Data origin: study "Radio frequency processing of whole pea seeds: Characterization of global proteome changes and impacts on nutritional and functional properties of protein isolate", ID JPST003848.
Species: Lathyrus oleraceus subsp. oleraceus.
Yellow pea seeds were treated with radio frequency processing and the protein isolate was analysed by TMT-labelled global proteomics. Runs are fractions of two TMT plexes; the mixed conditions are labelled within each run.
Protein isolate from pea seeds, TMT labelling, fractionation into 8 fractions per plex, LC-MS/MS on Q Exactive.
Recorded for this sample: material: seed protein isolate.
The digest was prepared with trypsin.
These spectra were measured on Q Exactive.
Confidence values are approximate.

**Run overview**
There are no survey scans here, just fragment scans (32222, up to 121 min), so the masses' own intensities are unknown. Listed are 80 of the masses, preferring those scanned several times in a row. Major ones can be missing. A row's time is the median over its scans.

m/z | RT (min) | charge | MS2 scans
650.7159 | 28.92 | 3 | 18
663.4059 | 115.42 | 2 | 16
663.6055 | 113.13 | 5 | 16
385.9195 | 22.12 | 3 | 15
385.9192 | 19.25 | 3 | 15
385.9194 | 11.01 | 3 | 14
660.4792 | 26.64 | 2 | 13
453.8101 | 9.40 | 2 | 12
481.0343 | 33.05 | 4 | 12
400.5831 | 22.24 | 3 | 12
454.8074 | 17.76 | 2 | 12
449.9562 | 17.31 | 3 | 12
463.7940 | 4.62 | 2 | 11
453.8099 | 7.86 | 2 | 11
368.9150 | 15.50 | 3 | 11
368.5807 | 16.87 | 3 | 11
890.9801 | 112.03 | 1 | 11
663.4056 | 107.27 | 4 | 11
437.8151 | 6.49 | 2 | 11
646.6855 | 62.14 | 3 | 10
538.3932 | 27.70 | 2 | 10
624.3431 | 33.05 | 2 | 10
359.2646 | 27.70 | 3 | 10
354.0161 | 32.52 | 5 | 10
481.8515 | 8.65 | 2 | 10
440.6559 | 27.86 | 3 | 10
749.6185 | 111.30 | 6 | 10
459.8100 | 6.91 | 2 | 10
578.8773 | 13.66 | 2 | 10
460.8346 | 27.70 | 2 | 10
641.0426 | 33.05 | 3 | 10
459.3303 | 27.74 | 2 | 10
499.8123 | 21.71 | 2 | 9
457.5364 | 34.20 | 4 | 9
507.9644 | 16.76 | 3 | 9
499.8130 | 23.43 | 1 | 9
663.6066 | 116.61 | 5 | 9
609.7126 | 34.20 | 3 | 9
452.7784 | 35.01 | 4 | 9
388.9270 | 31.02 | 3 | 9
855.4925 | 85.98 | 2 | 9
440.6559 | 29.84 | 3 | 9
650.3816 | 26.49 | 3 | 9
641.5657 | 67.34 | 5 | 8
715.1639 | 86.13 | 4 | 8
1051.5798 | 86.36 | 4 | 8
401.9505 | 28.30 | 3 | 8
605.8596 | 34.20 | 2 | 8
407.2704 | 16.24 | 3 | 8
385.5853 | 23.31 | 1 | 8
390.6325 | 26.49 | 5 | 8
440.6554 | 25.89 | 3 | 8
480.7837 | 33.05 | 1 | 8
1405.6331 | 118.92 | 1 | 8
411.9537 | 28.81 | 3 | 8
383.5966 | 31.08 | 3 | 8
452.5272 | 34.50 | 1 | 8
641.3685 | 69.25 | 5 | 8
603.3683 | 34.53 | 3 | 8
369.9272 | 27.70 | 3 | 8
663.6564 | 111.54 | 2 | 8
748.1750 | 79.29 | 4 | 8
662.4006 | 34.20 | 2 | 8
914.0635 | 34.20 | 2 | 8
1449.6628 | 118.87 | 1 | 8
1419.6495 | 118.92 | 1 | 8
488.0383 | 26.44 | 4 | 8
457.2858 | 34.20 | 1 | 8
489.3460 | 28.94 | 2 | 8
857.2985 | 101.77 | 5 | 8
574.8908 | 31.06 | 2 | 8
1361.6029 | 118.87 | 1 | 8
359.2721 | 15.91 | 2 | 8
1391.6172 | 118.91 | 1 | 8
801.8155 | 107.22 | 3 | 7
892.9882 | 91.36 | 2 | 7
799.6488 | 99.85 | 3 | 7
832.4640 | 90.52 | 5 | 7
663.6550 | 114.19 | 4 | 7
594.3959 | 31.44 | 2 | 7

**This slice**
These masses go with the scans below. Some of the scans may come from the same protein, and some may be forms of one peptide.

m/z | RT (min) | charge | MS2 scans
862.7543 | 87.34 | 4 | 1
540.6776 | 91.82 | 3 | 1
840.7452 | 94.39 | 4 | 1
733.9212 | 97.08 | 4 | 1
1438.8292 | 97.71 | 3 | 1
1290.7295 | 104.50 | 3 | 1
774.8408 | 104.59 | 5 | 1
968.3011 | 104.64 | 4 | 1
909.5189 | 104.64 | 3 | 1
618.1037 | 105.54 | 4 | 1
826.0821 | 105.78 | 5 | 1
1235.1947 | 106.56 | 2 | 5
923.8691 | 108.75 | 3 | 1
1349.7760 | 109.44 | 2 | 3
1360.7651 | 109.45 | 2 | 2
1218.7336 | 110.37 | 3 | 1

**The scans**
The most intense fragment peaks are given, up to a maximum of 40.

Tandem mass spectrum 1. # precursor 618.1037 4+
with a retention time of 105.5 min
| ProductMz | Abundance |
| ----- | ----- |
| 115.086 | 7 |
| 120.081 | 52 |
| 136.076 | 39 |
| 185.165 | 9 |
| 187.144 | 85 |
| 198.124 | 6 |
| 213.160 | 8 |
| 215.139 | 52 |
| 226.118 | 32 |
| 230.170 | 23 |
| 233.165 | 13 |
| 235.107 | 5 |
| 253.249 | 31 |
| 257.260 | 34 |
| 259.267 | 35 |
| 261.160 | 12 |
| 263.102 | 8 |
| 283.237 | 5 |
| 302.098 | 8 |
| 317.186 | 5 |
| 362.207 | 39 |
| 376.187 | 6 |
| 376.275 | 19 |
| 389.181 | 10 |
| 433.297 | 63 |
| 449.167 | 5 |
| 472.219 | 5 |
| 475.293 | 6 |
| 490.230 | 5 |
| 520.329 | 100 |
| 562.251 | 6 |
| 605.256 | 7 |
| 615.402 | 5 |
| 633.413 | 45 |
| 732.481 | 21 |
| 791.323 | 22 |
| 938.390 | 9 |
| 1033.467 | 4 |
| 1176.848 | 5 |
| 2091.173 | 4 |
Ions assigned: 376.275 y(1) +K[TMT6plex], 433.297 y(2) +G, 520.329 y(3) +S, 633.413 y(4) +L, 732.481 y(5) +V, 215.139 b(2) +TL, 362.207 b(3) +F, 475.293 b(4) +L, 615.402 y(4)-H2O, 2091.173 y(17)-NH3, 187.144 a(2), 185.165 LV-CO internal, 198.124 PQ-CO internal, 213.160 LV internal, 226.118 PQ internal, 233.165 LF-CO internal, 235.107 DF-CO internal, 261.160 LF internal, 263.102 DF internal, 302.098 DAD internal, 376.187 DFI internal, 389.181 PQY internal, 449.167 DADF internal, 490.230 PQYT internal, 605.256 PQYTD internal, 120.081 imm(F), 136.076 imm(Y), 230.170 intact tag
Peptide call: TLFLPQYTDADFILVVLSGK[TMT6plex], probability 0.45; TIFLPQYTDADFILVVLSGK[TMT6plex], probability 0.45
Protein: a variant or close relative of Vicilin 47k (vc-2, D3VNE2)

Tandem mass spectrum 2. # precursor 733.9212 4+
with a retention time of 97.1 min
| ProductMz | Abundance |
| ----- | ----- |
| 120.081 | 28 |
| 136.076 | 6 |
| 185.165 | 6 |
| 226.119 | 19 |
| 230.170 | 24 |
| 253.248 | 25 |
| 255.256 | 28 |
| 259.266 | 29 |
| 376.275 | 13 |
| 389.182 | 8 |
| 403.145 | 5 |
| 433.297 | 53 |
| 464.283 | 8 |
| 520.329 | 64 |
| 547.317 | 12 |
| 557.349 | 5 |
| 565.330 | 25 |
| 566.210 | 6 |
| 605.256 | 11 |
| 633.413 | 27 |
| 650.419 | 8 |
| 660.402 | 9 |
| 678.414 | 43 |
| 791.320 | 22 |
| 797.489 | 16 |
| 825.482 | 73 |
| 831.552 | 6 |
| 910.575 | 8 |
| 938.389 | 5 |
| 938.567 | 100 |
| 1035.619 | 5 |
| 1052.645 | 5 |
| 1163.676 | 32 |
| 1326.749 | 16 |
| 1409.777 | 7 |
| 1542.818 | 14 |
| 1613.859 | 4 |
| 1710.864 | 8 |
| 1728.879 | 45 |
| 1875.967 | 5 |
Ions assigned: 376.275 y(1) +K[TMT6plex], 433.297 y(2) +G, 520.329 y(3) +S, 633.413 y(4) +L, 831.552 y(6) +VV, 464.283 b(2) +[TMT6plex]-PH, 565.330 b(3) +T, 678.414 b(4) +L, 825.482 b(5) +F, 938.567 b(6) +L, 1035.619 b(7) +P, 1163.676 b(8) +Q, 1326.749 b(9) +Y, 1542.818 b(11) +TD, 1613.859 b(12) +A, 1728.879 b(13) +D, 547.317 b(3)-H2O, 1409.777 b(10)-H2O, 1710.864 b(13)-H2O, 650.419 a(4), 797.489 a(5), 910.575 a(6), 226.119 PQ internal, 389.182 PQY internal, 403.145 TDAD internal, 605.256 PQYTD internal, 120.081 imm(F), 136.076 imm(Y), 230.170 intact tag
Peptide call: [TMT6plex]-PHTLFLPQYTDADFILVVLSGK[TMT6plex], probability 0.50; [TMT6plex]-PHTIFLPQYTDADFILVVLSGK[TMT6plex], probability 0.50
Protein: a variant or close relative of Vicilin 47k (vc-2, D3VNE2)

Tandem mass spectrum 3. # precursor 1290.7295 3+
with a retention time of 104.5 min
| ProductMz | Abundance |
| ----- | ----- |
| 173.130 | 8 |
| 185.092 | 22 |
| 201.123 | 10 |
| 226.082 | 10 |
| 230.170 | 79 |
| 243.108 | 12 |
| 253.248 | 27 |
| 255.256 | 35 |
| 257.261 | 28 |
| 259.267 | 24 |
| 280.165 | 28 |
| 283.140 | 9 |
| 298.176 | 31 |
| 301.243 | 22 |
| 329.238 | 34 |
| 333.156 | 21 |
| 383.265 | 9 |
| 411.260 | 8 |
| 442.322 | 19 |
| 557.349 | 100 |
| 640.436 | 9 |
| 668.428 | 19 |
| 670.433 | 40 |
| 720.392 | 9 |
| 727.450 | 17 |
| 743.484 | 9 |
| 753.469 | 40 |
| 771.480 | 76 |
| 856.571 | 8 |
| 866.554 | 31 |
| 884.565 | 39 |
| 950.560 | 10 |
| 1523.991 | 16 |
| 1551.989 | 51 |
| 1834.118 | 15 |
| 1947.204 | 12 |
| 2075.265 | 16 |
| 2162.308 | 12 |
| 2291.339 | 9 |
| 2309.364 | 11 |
Ions assigned: 720.392 y(7), 329.238 b(1) +[TMT6plex]-V, 442.322 b(2) +L, 557.349 b(3) +D, 670.433 b(4) +L, 771.480 b(5) +T, 884.565 b(6) +I, 1551.989 b(10), 1834.118 b(13) +PGQ, 1947.204 b(14) +L, 2075.265 b(15) +Q, 2162.308 b(16) +S, 2309.364 b(17) +F, 753.469 b(5)-H2O, 866.554 b(6)-H2O, 2291.339 b(17)-H2O, 301.243 a(1), 743.484 a(5), 856.571 a(6), 1523.991 a(10), 173.130 LS-CO internal, 185.092 PS internal, 201.123 LS internal, 243.108 QN internal, 280.165 PSL-H2O internal, 283.140 PGQ internal, 298.176 PSL internal, 411.260 TIPV internal, 668.428 PVNK[TMT6plex] internal, 230.170 intact tag
Peptide call: [TMT6plex]-VLDLTIPVNK[TMT6plex]PGQLQSFLLSGTQNQPSLLSGF, probability 0.90
Protein: a variant or close relative of Vicilin 47k (vc-2, D3VNE2)

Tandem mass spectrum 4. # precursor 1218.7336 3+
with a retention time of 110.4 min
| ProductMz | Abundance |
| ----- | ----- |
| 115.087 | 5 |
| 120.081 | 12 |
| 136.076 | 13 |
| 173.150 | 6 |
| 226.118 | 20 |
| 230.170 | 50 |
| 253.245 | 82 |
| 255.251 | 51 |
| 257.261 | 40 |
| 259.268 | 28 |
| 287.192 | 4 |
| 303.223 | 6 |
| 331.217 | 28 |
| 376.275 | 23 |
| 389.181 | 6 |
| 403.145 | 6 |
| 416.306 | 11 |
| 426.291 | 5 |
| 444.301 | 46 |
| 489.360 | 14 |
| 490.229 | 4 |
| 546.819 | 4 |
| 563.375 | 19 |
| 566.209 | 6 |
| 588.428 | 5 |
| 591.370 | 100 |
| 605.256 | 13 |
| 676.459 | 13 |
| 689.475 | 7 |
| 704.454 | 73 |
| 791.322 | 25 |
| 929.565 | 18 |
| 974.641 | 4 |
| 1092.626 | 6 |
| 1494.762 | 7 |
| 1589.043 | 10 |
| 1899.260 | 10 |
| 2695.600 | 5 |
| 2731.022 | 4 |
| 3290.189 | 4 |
Ions assigned: 376.275 y(1) +K[TMT6plex], 489.360 y(2) +L, 588.428 y(3) +V, 689.475 y(4) +T, 974.641 y(7) +ATL, 1589.043 y(11), 331.217 b(1) +[TMT6plex]-T, 444.301 b(2) +L, 591.370 b(3) +F, 704.454 b(4) +L, 929.565 b(6) +PQ, 1092.626 b(7) +Y, 1494.762 b(11), 426.291 b(2)-H2O, 303.223 a(1), 416.306 a(2), 563.375 a(3), 676.459 a(4), 226.118 PQ internal, 389.181 PQY internal, 403.145 TDAD internal, 490.229 PQYT internal, 605.256 PQYTD internal, 120.081 imm(F), 136.076 imm(Y), 230.170 intact tag
Peptide call: [TMT6plex]-TLFLPQYTDADFILVVLSGK[TMT6plex]ATLTVLK[TMT6plex], probability 0.99
Protein: a variant or close relative of Vicilin 47k (vc-2, D3VNE2)

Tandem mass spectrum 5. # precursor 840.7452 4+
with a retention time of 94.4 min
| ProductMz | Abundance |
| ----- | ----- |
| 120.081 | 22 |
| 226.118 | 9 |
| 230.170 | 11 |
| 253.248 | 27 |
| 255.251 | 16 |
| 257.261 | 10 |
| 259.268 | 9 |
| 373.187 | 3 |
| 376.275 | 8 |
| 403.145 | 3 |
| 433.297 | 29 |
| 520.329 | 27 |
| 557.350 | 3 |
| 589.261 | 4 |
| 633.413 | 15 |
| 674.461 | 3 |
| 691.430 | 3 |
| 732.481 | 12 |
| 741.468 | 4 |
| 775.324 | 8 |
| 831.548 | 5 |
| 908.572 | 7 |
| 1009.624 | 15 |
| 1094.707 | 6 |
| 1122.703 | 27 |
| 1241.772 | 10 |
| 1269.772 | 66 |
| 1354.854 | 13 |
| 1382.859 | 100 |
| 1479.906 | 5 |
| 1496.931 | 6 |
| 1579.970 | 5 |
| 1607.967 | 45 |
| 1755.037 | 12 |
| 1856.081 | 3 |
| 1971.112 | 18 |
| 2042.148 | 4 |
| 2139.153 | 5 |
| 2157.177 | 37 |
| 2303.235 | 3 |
Ions assigned: 376.275 y(1) +K[TMT6plex], 433.297 y(2) +G, 520.329 y(3) +S, 633.413 y(4) +L, 732.481 y(5) +V, 831.548 y(6) +V, 674.461 b(2) +[TMT6plex]-SK[TMT6plex], 908.572 b(4) +PH, 1009.624 b(5) +T, 1122.703 b(6) +L, 1269.772 b(7) +F, 1382.859 b(8) +L, 1479.906 b(9) +P, 1094.707 a(6), 1241.772 a(7), 1354.854 a(8), 403.145 TDAD internal, 120.081 imm(F), 230.170 intact tag
Peptide call: [TMT6plex]-SK[TMT6plex]PHTLFLPQ[Ammonia-loss]YTDADFILVVLSGK[TMT6plex], probability 0.15; [TMT6plex]-SK[TMT6plex]PHTIFLPQ[Ammonia-loss]YTDADFILVVLSGK[TMT6plex], probability 0.15
Protein: a variant or close relative of Vicilin 47k (vc-2, D3VNE2), if the peptide is right

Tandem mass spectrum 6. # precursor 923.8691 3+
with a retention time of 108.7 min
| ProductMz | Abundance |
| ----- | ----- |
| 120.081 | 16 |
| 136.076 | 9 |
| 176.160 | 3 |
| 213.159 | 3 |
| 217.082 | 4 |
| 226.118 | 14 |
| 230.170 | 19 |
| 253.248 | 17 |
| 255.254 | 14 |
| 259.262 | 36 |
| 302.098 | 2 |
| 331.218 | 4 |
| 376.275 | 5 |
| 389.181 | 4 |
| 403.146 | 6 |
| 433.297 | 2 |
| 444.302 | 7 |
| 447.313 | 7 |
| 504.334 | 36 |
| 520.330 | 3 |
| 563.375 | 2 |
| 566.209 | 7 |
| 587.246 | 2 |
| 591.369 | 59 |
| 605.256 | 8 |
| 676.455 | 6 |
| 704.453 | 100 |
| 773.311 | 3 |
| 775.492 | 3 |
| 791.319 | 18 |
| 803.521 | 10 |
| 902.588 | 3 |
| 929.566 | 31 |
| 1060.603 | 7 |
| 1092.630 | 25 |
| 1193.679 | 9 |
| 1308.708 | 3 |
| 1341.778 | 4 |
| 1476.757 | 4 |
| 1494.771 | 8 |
Ions assigned: 447.313 y(2) +K[TMT6plex]A, 504.334 y(3) +G, 803.521 y(6) +VLS, 902.588 y(7) +V, 331.218 b(1) +[TMT6plex]-T, 444.302 b(2) +L, 591.369 b(3) +F, 704.453 b(4) +L, 929.566 b(6) +PQ, 1092.630 b(7) +Y, 1193.679 b(8) +T, 1308.708 b(9) +D, 1494.771 b(11) +AD, 1476.757 b(11)-H2O, 563.375 a(3), 213.159 LV internal, 217.082 TD internal, 226.118 PQ internal, 302.098 DAD internal, 389.181 PQY internal, 403.146 TDAD internal, 605.256 PQYTD internal, 120.081 imm(F), 136.076 imm(Y), 230.170 intact tag
Peptide call: [TMT6plex]-TLFLPQYTDADFILVVLSGK[TMT6plex]A, probability 0.50; [TMT6plex]-TIFLPQYTDADFILVVLSGK[TMT6plex]A, probability 0.50
Protein: a variant or close relative of Vicilin 47k (vc-2, D3VNE2)

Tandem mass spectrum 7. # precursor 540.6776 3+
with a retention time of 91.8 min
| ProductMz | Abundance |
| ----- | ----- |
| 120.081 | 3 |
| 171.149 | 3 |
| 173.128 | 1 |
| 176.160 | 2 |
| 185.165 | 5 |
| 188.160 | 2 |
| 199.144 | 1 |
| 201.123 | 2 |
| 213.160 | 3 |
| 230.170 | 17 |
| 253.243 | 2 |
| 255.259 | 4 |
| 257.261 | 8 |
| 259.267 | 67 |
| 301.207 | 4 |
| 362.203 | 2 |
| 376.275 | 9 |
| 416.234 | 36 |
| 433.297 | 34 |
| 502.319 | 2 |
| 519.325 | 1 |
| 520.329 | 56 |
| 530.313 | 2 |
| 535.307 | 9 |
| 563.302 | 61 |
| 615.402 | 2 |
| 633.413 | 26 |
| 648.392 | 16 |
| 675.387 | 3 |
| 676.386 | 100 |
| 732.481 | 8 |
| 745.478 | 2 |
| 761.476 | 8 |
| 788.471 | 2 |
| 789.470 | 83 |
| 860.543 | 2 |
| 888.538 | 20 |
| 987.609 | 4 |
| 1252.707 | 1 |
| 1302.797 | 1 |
Ions assigned: 376.275 y(1) +K[TMT6plex], 433.297 y(2) +G, 520.329 y(3) +S, 633.413 y(4) +L, 732.481 y(5) +V, 301.207 b(1) +[TMT6plex]-A, 416.234 b(2) +D, 563.302 b(3) +F, 676.386 b(4) +I, 789.470 b(5) +L, 888.538 b(6) +V, 987.609 b(7) +V, 502.319 y(3)-H2O, 615.402 y(4)-H2O, 1302.797 y(10)-NH3, 535.307 a(3), 648.392 a(4), 761.476 a(5), 860.543 a(6), 171.149 VV-CO internal, 173.128 LS-CO internal, 185.165 LV-CO internal, 199.144 VV internal, 201.123 LS internal, 213.160 LV internal, 120.081 imm(F), 230.170 intact tag
Peptide call: [TMT6plex]-ADFILVVLSGK[TMT6plex], probability 0.99
Protein: a variant or close relative of Vicilin 47k (vc-2, D3VNE2)

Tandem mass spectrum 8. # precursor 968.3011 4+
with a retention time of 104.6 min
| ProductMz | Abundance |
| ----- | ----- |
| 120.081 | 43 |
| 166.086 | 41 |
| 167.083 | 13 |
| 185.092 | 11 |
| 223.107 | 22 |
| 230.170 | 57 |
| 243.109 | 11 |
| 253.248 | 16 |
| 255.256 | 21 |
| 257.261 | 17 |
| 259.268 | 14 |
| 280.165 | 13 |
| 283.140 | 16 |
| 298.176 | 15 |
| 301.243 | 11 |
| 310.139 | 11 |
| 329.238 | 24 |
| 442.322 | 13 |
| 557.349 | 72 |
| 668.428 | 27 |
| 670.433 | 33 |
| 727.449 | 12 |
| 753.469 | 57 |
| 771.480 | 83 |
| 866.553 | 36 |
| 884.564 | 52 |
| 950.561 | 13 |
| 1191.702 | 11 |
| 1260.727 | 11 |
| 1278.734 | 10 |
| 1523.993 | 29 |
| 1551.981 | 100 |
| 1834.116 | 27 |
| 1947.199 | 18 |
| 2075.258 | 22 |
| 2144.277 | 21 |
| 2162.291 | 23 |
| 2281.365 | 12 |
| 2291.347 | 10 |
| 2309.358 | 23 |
The same neutral mass as scan 3, at another charge and at about the same time. The peaks in common include scan 3's b(5), b(6), b(10), b(13), b(14), b(15), b(16) and b(17).
Ions assigned: 166.086 y(1) +F, 223.107 y(2) +G, 310.139 y(3) +S, 329.238 b(1) +[TMT6plex]-V, 442.322 b(2) +L, 557.349 b(3) +D, 670.433 b(4) +L, 771.480 b(5) +T, 884.564 b(6) +I, 1551.981 b(10), 1834.116 b(13) +PGQ, 1947.199 b(14) +L, 2075.258 b(15) +Q, 2162.291 b(16) +S, 2309.358 b(17) +F, 753.469 b(5)-H2O, 866.553 b(6)-H2O, 2144.277 b(16)-H2O, 2291.347 b(17)-H2O, 301.243 a(1), 1523.993 a(10), 2281.365 a(17), 167.083 PS-H2O internal, 185.092 PS internal, 243.109 QN internal, 280.165 PSL-H2O internal, 283.140 PGQ internal, 298.176 PSL internal, 668.428 PVNK[TMT6plex] internal, 120.081 imm(F), 230.170 intact tag
Peptide call: [TMT6plex]-VLDLTIPVNK[TMT6plex]PGQLQSFLLSGTQNQPSLLSGF, probability 0.90
Protein: a variant or close relative of Vicilin 47k (vc-2, D3VNE2)

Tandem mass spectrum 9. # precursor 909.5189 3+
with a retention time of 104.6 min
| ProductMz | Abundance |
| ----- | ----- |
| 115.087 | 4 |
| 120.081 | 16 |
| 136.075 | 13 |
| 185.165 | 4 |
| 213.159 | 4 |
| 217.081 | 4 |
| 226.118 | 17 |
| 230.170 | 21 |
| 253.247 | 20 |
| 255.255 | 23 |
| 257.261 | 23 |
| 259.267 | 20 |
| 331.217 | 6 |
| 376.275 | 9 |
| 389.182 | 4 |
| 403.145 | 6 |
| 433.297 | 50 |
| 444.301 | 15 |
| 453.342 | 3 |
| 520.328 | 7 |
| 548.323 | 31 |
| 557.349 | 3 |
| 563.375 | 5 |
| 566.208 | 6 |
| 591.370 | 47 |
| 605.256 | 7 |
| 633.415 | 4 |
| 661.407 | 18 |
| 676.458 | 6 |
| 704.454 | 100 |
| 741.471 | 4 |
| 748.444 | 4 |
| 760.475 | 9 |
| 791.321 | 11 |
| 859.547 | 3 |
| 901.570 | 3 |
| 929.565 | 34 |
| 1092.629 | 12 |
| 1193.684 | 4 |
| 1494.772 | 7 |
Ions assigned: 376.275 y(1) +K[TMT6plex], 433.297 y(2) +G, 548.323 y(3) +S[Formyl], 661.407 y(4) +L, 760.475 y(5) +V, 859.547 y(6) +V, 331.217 b(1) +[TMT6plex]-T, 444.301 b(2) +L, 591.370 b(3) +F, 704.454 b(4) +L, 929.565 b(6) +PQ, 1092.629 b(7) +Y, 1193.684 b(8) +T, 1494.772 b(11) +DAD, 563.375 a(3), 676.458 a(4), 901.570 a(6), 185.165 LV-CO internal, 213.159 LV internal, 217.081 TD internal, 226.118 PQ internal, 389.182 PQY internal, 403.145 TDAD internal, 605.256 PQYTD internal, 120.081 imm(F), 136.075 imm(Y), 230.170 intact tag
Peptide call: [TMT6plex]-TLFLPQYTDADFILVVLS[Formyl]GK[TMT6plex], probability 0.45; [TMT6plex]-TIFLPQYTDADFILVVLS[Formyl]GK[TMT6plex], probability 0.45
Protein: a variant or close relative of Vicilin 47k (vc-2, D3VNE2)

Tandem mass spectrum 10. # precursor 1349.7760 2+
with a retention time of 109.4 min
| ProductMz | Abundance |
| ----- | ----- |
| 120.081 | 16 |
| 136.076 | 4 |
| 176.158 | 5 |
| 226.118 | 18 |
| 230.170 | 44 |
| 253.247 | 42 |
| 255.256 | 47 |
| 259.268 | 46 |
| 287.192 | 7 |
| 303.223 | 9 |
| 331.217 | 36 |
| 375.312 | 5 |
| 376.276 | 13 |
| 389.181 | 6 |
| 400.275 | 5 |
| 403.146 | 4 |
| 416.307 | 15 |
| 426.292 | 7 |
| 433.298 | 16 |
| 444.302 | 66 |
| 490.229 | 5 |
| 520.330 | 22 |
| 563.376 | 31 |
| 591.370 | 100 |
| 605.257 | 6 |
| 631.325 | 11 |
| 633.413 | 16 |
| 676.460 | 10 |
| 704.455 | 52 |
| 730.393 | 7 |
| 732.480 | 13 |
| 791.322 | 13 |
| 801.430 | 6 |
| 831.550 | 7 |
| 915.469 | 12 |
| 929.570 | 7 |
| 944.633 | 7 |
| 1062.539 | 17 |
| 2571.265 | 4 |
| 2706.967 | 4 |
Ions assigned: 376.276 y(1) +K[TMT6plex], 433.298 y(2) +G, 520.330 y(3) +S, 633.413 y(4) +L, 732.480 y(5) +V, 831.550 y(6) +V, 944.633 y(7) +L, 331.217 b(1) +[TMT6plex]-T, 444.302 b(2) +L, 591.370 b(3) +F, 704.455 b(4) +L, 929.570 b(6) +PQ, 426.292 b(2)-H2O, 303.223 a(1), 416.307 a(2), 563.376 a(3), 676.460 a(4), 226.118 PQ internal, 389.181 PQY internal, 403.146 TDAD internal, 490.229 PQYT internal, 605.257 PQYTD internal, 120.081 imm(F), 136.076 imm(Y), 230.170 intact tag
Peptide call: [TMT6plex]-TLFLPQYTDADFILVVLSGK[TMT6plex], probability 0.50; [TMT6plex]-TIFLPQYTDADFILVVLSGK[TMT6plex], probability 0.50
Protein: a variant or close relative of Vicilin 47k (vc-2, D3VNE2)

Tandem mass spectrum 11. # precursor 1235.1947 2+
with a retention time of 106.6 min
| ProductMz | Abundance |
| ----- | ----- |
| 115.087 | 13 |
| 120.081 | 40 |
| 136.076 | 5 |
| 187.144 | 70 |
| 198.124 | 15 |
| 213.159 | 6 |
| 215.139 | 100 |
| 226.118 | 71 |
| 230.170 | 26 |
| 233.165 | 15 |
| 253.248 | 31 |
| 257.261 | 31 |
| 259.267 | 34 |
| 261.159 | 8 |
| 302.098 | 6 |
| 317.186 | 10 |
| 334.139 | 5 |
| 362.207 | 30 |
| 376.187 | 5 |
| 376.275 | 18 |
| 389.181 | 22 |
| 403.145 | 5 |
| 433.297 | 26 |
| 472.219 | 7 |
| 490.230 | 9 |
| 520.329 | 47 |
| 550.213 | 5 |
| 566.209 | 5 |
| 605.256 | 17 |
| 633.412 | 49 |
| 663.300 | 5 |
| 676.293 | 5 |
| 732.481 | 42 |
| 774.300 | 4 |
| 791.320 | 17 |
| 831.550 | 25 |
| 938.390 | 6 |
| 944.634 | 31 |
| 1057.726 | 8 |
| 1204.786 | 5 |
Ions assigned: 376.275 y(1) +K[TMT6plex], 433.297 y(2) +G, 520.329 y(3) +S, 633.412 y(4) +L, 732.481 y(5) +V, 831.550 y(6) +V, 944.634 y(7) +L, 1057.726 y(8) +I, 1204.786 y(9) +F, 215.139 b(2) +TL, 362.207 b(3) +F, 187.144 a(2), 198.124 PQ-CO internal, 213.159 LV internal, 226.118 PQ internal, 233.165 LF-CO internal, 261.159 LF internal, 302.098 DAD internal, 334.139 ADF internal, 376.187 DFI internal, 389.181 PQY internal, 403.145 TDAD internal, 490.230 PQYT internal, 605.256 PQYTD internal, 676.293 PQYTDA internal, 120.081 imm(F), 136.076 imm(Y), 230.170 intact tag
Peptide call: TLFLPQYTDADFILVVLSGK[TMT6plex], probability 0.50; TIFLPQYTDADFILVVLSGK[TMT6plex], probability 0.50
Protein: a variant or close relative of Vicilin 47k (vc-2, D3VNE2)

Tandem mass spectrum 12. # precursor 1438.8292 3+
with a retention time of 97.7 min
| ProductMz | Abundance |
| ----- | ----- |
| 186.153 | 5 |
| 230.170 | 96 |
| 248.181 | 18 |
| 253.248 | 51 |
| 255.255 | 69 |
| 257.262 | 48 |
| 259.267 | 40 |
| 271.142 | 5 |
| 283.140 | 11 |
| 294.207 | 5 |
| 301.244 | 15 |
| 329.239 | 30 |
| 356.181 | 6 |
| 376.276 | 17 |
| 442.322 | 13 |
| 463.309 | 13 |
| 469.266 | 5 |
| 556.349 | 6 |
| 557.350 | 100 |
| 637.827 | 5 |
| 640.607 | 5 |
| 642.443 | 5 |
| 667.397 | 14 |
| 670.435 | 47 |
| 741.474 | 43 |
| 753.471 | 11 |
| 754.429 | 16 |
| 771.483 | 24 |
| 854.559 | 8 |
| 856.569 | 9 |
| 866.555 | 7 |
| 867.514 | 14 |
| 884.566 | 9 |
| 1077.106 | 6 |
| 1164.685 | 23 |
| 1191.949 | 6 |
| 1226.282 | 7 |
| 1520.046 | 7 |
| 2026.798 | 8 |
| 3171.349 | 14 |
Compared with scan 8, this peptide measures about 444.29 Da heavier. The peaks in common include that scan's b(1), b(2), b(3), b(4), b(5) and b(6). Shifted by that mass: that scan's y(2) to 667.397 (y(4) here), y(3) to 754.429 (y(5) here).
Ions assigned: 376.276 y(1) +K[TMT6plex], 463.309 y(2) +S, 667.397 y(4) +GF, 754.429 y(5) +S, 867.514 y(6) +L, 1164.685 y(9) +PSL, 329.239 b(1) +[TMT6plex]-V, 442.322 b(2) +L, 557.350 b(3) +D, 670.435 b(4) +L, 771.483 b(5) +T, 884.566 b(6) +I, 753.471 b(5)-H2O, 866.555 b(6)-H2O, 301.244 a(1), 642.443 a(4), 856.569 a(6), 283.140 PGQ internal, 230.170 intact tag
Peptide call: [TMT6plex]-VLDLTIPVNK[TMT6plex]PGQLQSFLLSGTQNQPSLLSGFSK[TMT6plex], probability 0.90
Protein: a variant or close relative of Vicilin 47k (vc-2, D3VNE2)

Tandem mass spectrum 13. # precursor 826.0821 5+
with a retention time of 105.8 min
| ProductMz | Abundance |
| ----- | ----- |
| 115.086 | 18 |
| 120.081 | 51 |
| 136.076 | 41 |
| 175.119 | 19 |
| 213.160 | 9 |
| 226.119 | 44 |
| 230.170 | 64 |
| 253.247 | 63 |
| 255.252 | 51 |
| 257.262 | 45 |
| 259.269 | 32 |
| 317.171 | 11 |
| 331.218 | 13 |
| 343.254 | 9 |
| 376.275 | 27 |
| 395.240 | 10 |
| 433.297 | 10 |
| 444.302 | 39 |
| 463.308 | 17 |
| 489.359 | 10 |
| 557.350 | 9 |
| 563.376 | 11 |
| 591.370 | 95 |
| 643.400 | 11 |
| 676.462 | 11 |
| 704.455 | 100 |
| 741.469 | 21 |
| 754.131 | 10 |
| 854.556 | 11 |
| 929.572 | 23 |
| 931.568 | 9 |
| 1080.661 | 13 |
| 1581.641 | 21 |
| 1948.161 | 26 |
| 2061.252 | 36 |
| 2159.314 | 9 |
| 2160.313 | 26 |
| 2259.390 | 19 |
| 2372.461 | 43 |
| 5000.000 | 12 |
Against scan 4, the neutral mass is about 472.20 Da heavier. Recurring here: scan 4's b(1), b(2), b(3), b(4) and b(6). Moved by the same mass: that scan's y(11) to 2061.252 (y(15) here).
Ions assigned: 175.119 y(1) +R, 1948.161 y(14), 2061.252 y(15) +L, 2160.313 y(16) +V, 1080.661 y(16)++, 2259.390 y(17) +V, 2372.461 y(18) +L, 331.218 b(1) +[TMT6plex]-T, 444.302 b(2) +L, 591.370 b(3) +F, 704.455 b(4) +L, 929.572 b(6) +PQ, 563.376 a(3), 676.462 a(4), 213.160 LV internal, 226.119 PQ internal, 120.081 imm(F), 136.076 imm(Y), 230.170 intact tag
Peptide call: [TMT6plex]-TLFLPQYTDADFILVVLSGK[TMT6plex]ATLTVLK[TMT6plex]SNDR, probability 0.90
Protein: a variant or close relative of Vicilin 47k (vc-2, D3VNE2)

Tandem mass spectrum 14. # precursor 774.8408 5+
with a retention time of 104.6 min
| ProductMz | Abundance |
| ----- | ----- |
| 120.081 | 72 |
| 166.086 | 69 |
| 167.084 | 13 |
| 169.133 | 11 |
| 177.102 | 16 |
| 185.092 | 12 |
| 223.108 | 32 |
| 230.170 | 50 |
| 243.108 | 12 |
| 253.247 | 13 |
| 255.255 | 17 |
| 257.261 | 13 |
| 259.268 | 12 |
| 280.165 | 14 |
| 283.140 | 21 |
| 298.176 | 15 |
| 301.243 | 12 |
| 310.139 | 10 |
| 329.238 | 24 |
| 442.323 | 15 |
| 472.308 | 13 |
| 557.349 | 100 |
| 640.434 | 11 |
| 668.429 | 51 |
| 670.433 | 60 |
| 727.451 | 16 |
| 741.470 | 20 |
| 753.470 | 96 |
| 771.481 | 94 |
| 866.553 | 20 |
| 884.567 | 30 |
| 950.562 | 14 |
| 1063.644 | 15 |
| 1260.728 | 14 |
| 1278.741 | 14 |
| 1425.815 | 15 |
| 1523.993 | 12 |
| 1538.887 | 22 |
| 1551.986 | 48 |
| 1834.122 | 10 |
The same neutral mass as scan 3, in a different charge state and at about the same time. Recurring here: scan 3's b(1), b(2), b(3), b(4), b(5), b(6), b(10) and b(13).
Ions assigned: 166.086 y(1) +F, 223.108 y(2) +G, 310.139 y(3) +S, 329.238 b(1) +[TMT6plex]-V, 442.323 b(2) +L, 557.349 b(3) +D, 670.433 b(4) +L, 771.481 b(5) +T, 884.567 b(6) +I, 1551.986 b(10), 1834.122 b(13) +PGQ, 753.470 b(5)-H2O, 866.553 b(6)-H2O, 301.243 a(1), 1523.993 a(10), 185.092 PS internal, 243.108 QN internal, 280.165 PSL-H2O internal, 283.140 PGQ internal, 298.176 PSL internal, 472.308 NK[TMT6plex] internal, 668.429 PVNK[TMT6plex] internal, 120.081 imm(F), 230.170 intact tag
Peptide call: [TMT6plex]-VLDLTIPVNK[TMT6plex]PGQLQSFLLSGTQNQPSLLSGF, probability 0.90
Protein: a variant or close relative of Vicilin 47k (vc-2, D3VNE2)

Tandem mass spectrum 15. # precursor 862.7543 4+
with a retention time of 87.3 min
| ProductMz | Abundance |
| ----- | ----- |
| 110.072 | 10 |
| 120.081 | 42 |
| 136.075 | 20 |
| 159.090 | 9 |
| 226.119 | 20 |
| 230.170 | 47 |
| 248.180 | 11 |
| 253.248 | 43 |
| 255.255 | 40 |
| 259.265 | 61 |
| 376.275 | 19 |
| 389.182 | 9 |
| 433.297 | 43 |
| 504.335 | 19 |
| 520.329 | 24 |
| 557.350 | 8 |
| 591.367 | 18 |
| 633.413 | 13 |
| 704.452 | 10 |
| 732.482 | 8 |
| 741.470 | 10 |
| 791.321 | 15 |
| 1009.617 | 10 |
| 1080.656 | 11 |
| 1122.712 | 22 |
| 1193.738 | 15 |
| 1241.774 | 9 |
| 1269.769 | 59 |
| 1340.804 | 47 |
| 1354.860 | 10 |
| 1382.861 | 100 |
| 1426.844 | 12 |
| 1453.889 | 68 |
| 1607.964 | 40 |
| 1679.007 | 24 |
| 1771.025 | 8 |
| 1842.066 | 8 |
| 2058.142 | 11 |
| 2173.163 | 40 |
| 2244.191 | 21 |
Ions assigned: 504.335 y(3) +GK[TMT6plex]A, 591.367 y(4) +S, 704.452 y(5) +L, 1009.617 b(5), 1122.712 b(6) +L, 1269.769 b(7) +F, 1382.861 b(8) +L, 1607.964 b(10) +PQ, 1771.025 b(11) +Y, 2058.142 b(14) +TDA, 2173.163 b(15) +D, 1241.774 a(7), 1354.860 a(8), 226.119 PQ internal, 389.182 PQY internal, 110.072 imm(H), 120.081 imm(F), 136.075 imm(Y), 230.170 intact tag
Peptide call: [TMT6plex]-SK[TMT6plex]PHTLFLPQYTDADFILVVLSGK[TMT6plex]A, probability 0.45; [TMT6plex]-SK[TMT6plex]PHTIFLPQYTDADFILVVLSGK[TMT6plex]A, probability 0.45
Protein: a variant or close relative of Vicilin 47k (vc-2, D3VNE2)

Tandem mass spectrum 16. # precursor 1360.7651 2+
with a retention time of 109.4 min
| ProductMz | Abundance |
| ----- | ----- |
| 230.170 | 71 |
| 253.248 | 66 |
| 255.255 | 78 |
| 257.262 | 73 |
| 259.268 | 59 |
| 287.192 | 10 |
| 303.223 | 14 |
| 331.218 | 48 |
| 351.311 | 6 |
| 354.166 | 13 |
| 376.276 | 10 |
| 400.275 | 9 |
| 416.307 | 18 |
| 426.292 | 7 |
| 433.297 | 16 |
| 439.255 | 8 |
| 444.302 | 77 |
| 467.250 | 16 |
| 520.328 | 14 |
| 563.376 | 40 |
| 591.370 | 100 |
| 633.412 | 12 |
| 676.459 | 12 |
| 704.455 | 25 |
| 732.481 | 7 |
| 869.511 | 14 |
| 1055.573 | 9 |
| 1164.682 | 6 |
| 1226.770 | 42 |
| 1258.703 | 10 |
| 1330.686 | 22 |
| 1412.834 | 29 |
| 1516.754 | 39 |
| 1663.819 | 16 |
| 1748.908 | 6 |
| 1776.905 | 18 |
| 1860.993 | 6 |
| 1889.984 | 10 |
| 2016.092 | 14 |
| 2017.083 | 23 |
Ions assigned: 376.276 y(1) +K[TMT6plex], 433.297 y(2) +G, 520.328 y(3) +S, 633.412 y(4) +L, 732.481 y(5) +V, 1412.834 y(11), 2017.083 y(16), 331.218 b(1) +[TMT6plex]-T, 444.302 b(2) +L, 591.370 b(3) +F, 704.455 b(4) +L, 1516.754 b(11), 1663.819 b(12) +F, 1776.905 b(13) +I, 1889.984 b(14) +L, 426.292 b(2)-H2O, 303.223 a(1), 416.307 a(2), 563.376 a(3), 676.459 a(4), 1748.908 a(13), 230.170 intact tag
Peptide call: [TMT6plex]-TLFLPQYTDADFILVVLSGK[TMT6plex] with a sodium ion in place of a proton (+21.982 Da); the site is not settled, probability 0.45; [TMT6plex]-TIFLPQYTDADFILVVLSGK[TMT6plex] plus a sodium ion in place of a proton (+21.982 Da), site not determined, probability 0.45
Protein: a variant or close relative of Vicilin 47k (vc-2, D3VNE2)

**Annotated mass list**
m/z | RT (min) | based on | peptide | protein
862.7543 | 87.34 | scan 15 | [TMT6plex]-SK[TMT6plex]PHTLFLPQYTDADFILVVLSGK[TMT6plex]A (I or L uncertain) | a variant or close relative of vc-2
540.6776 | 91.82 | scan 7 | [TMT6plex]-ADFILVVLSGK[TMT6plex] | a variant or close relative of vc-2
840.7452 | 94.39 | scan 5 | [TMT6plex]-SK[TMT6plex]PHTLFLPQ[Ammonia-loss]YTDADFILVVLSGK[TMT6plex] (only a guess) | a variant or close relative of vc-2, if the peptide is right
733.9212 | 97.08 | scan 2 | [TMT6plex]-PHTLFLPQYTDADFILVVLSGK[TMT6plex] (I or L uncertain) | a variant or close relative of vc-2
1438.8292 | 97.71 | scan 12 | [TMT6plex]-VLDLTIPVNK[TMT6plex]PGQLQSFLLSGTQNQPSLLSGFSK[TMT6plex] | a variant or close relative of vc-2
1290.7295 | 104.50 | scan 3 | [TMT6plex]-VLDLTIPVNK[TMT6plex]PGQLQSFLLSGTQNQPSLLSGF | a variant or close relative of vc-2
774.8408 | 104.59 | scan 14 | [TMT6plex]-VLDLTIPVNK[TMT6plex]PGQLQSFLLSGTQNQPSLLSGF | a variant or close relative of vc-2
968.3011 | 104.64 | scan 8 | [TMT6plex]-VLDLTIPVNK[TMT6plex]PGQLQSFLLSGTQNQPSLLSGF | a variant or close relative of vc-2
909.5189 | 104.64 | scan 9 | [TMT6plex]-TLFLPQYTDADFILVVLS[Formyl]GK[TMT6plex] (I or L uncertain) | a variant or close relative of vc-2
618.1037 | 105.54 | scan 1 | TLFLPQYTDADFILVVLSGK[TMT6plex] (I or L uncertain) | a variant or close relative of vc-2
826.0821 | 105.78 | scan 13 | [TMT6plex]-TLFLPQYTDADFILVVLSGK[TMT6plex]ATLTVLK[TMT6plex]SNDR | a variant or close relative of vc-2
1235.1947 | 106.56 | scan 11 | TLFLPQYTDADFILVVLSGK[TMT6plex] (I or L uncertain) | a variant or close relative of vc-2
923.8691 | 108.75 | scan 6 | [TMT6plex]-TLFLPQYTDADFILVVLSGK[TMT6plex]A (I or L uncertain) | a variant or close relative of vc-2
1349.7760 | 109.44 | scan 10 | [TMT6plex]-TLFLPQYTDADFILVVLSGK[TMT6plex] (I or L uncertain) | a variant or close relative of vc-2
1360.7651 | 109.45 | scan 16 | [TMT6plex]-TLFLPQYTDADFILVVLSGK[TMT6plex] + a sodium ion in place of a proton (+21.982 Da) (site open) (I or L uncertain) | a variant or close relative of vc-2
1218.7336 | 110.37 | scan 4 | [TMT6plex]-TLFLPQYTDADFILVVLSGK[TMT6plex]ATLTVLK[TMT6plex] | a variant or close relative of vc-2

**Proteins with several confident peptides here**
- Scans 1, 2, 3, 4, 6, 7, 8, 9, 10, 11, 12, 13, 14, 15 and 16: 9 peptides of Vicilin 47k (vc-2, D3VNE2) or of its close relatives. Scan 5 may belong here too.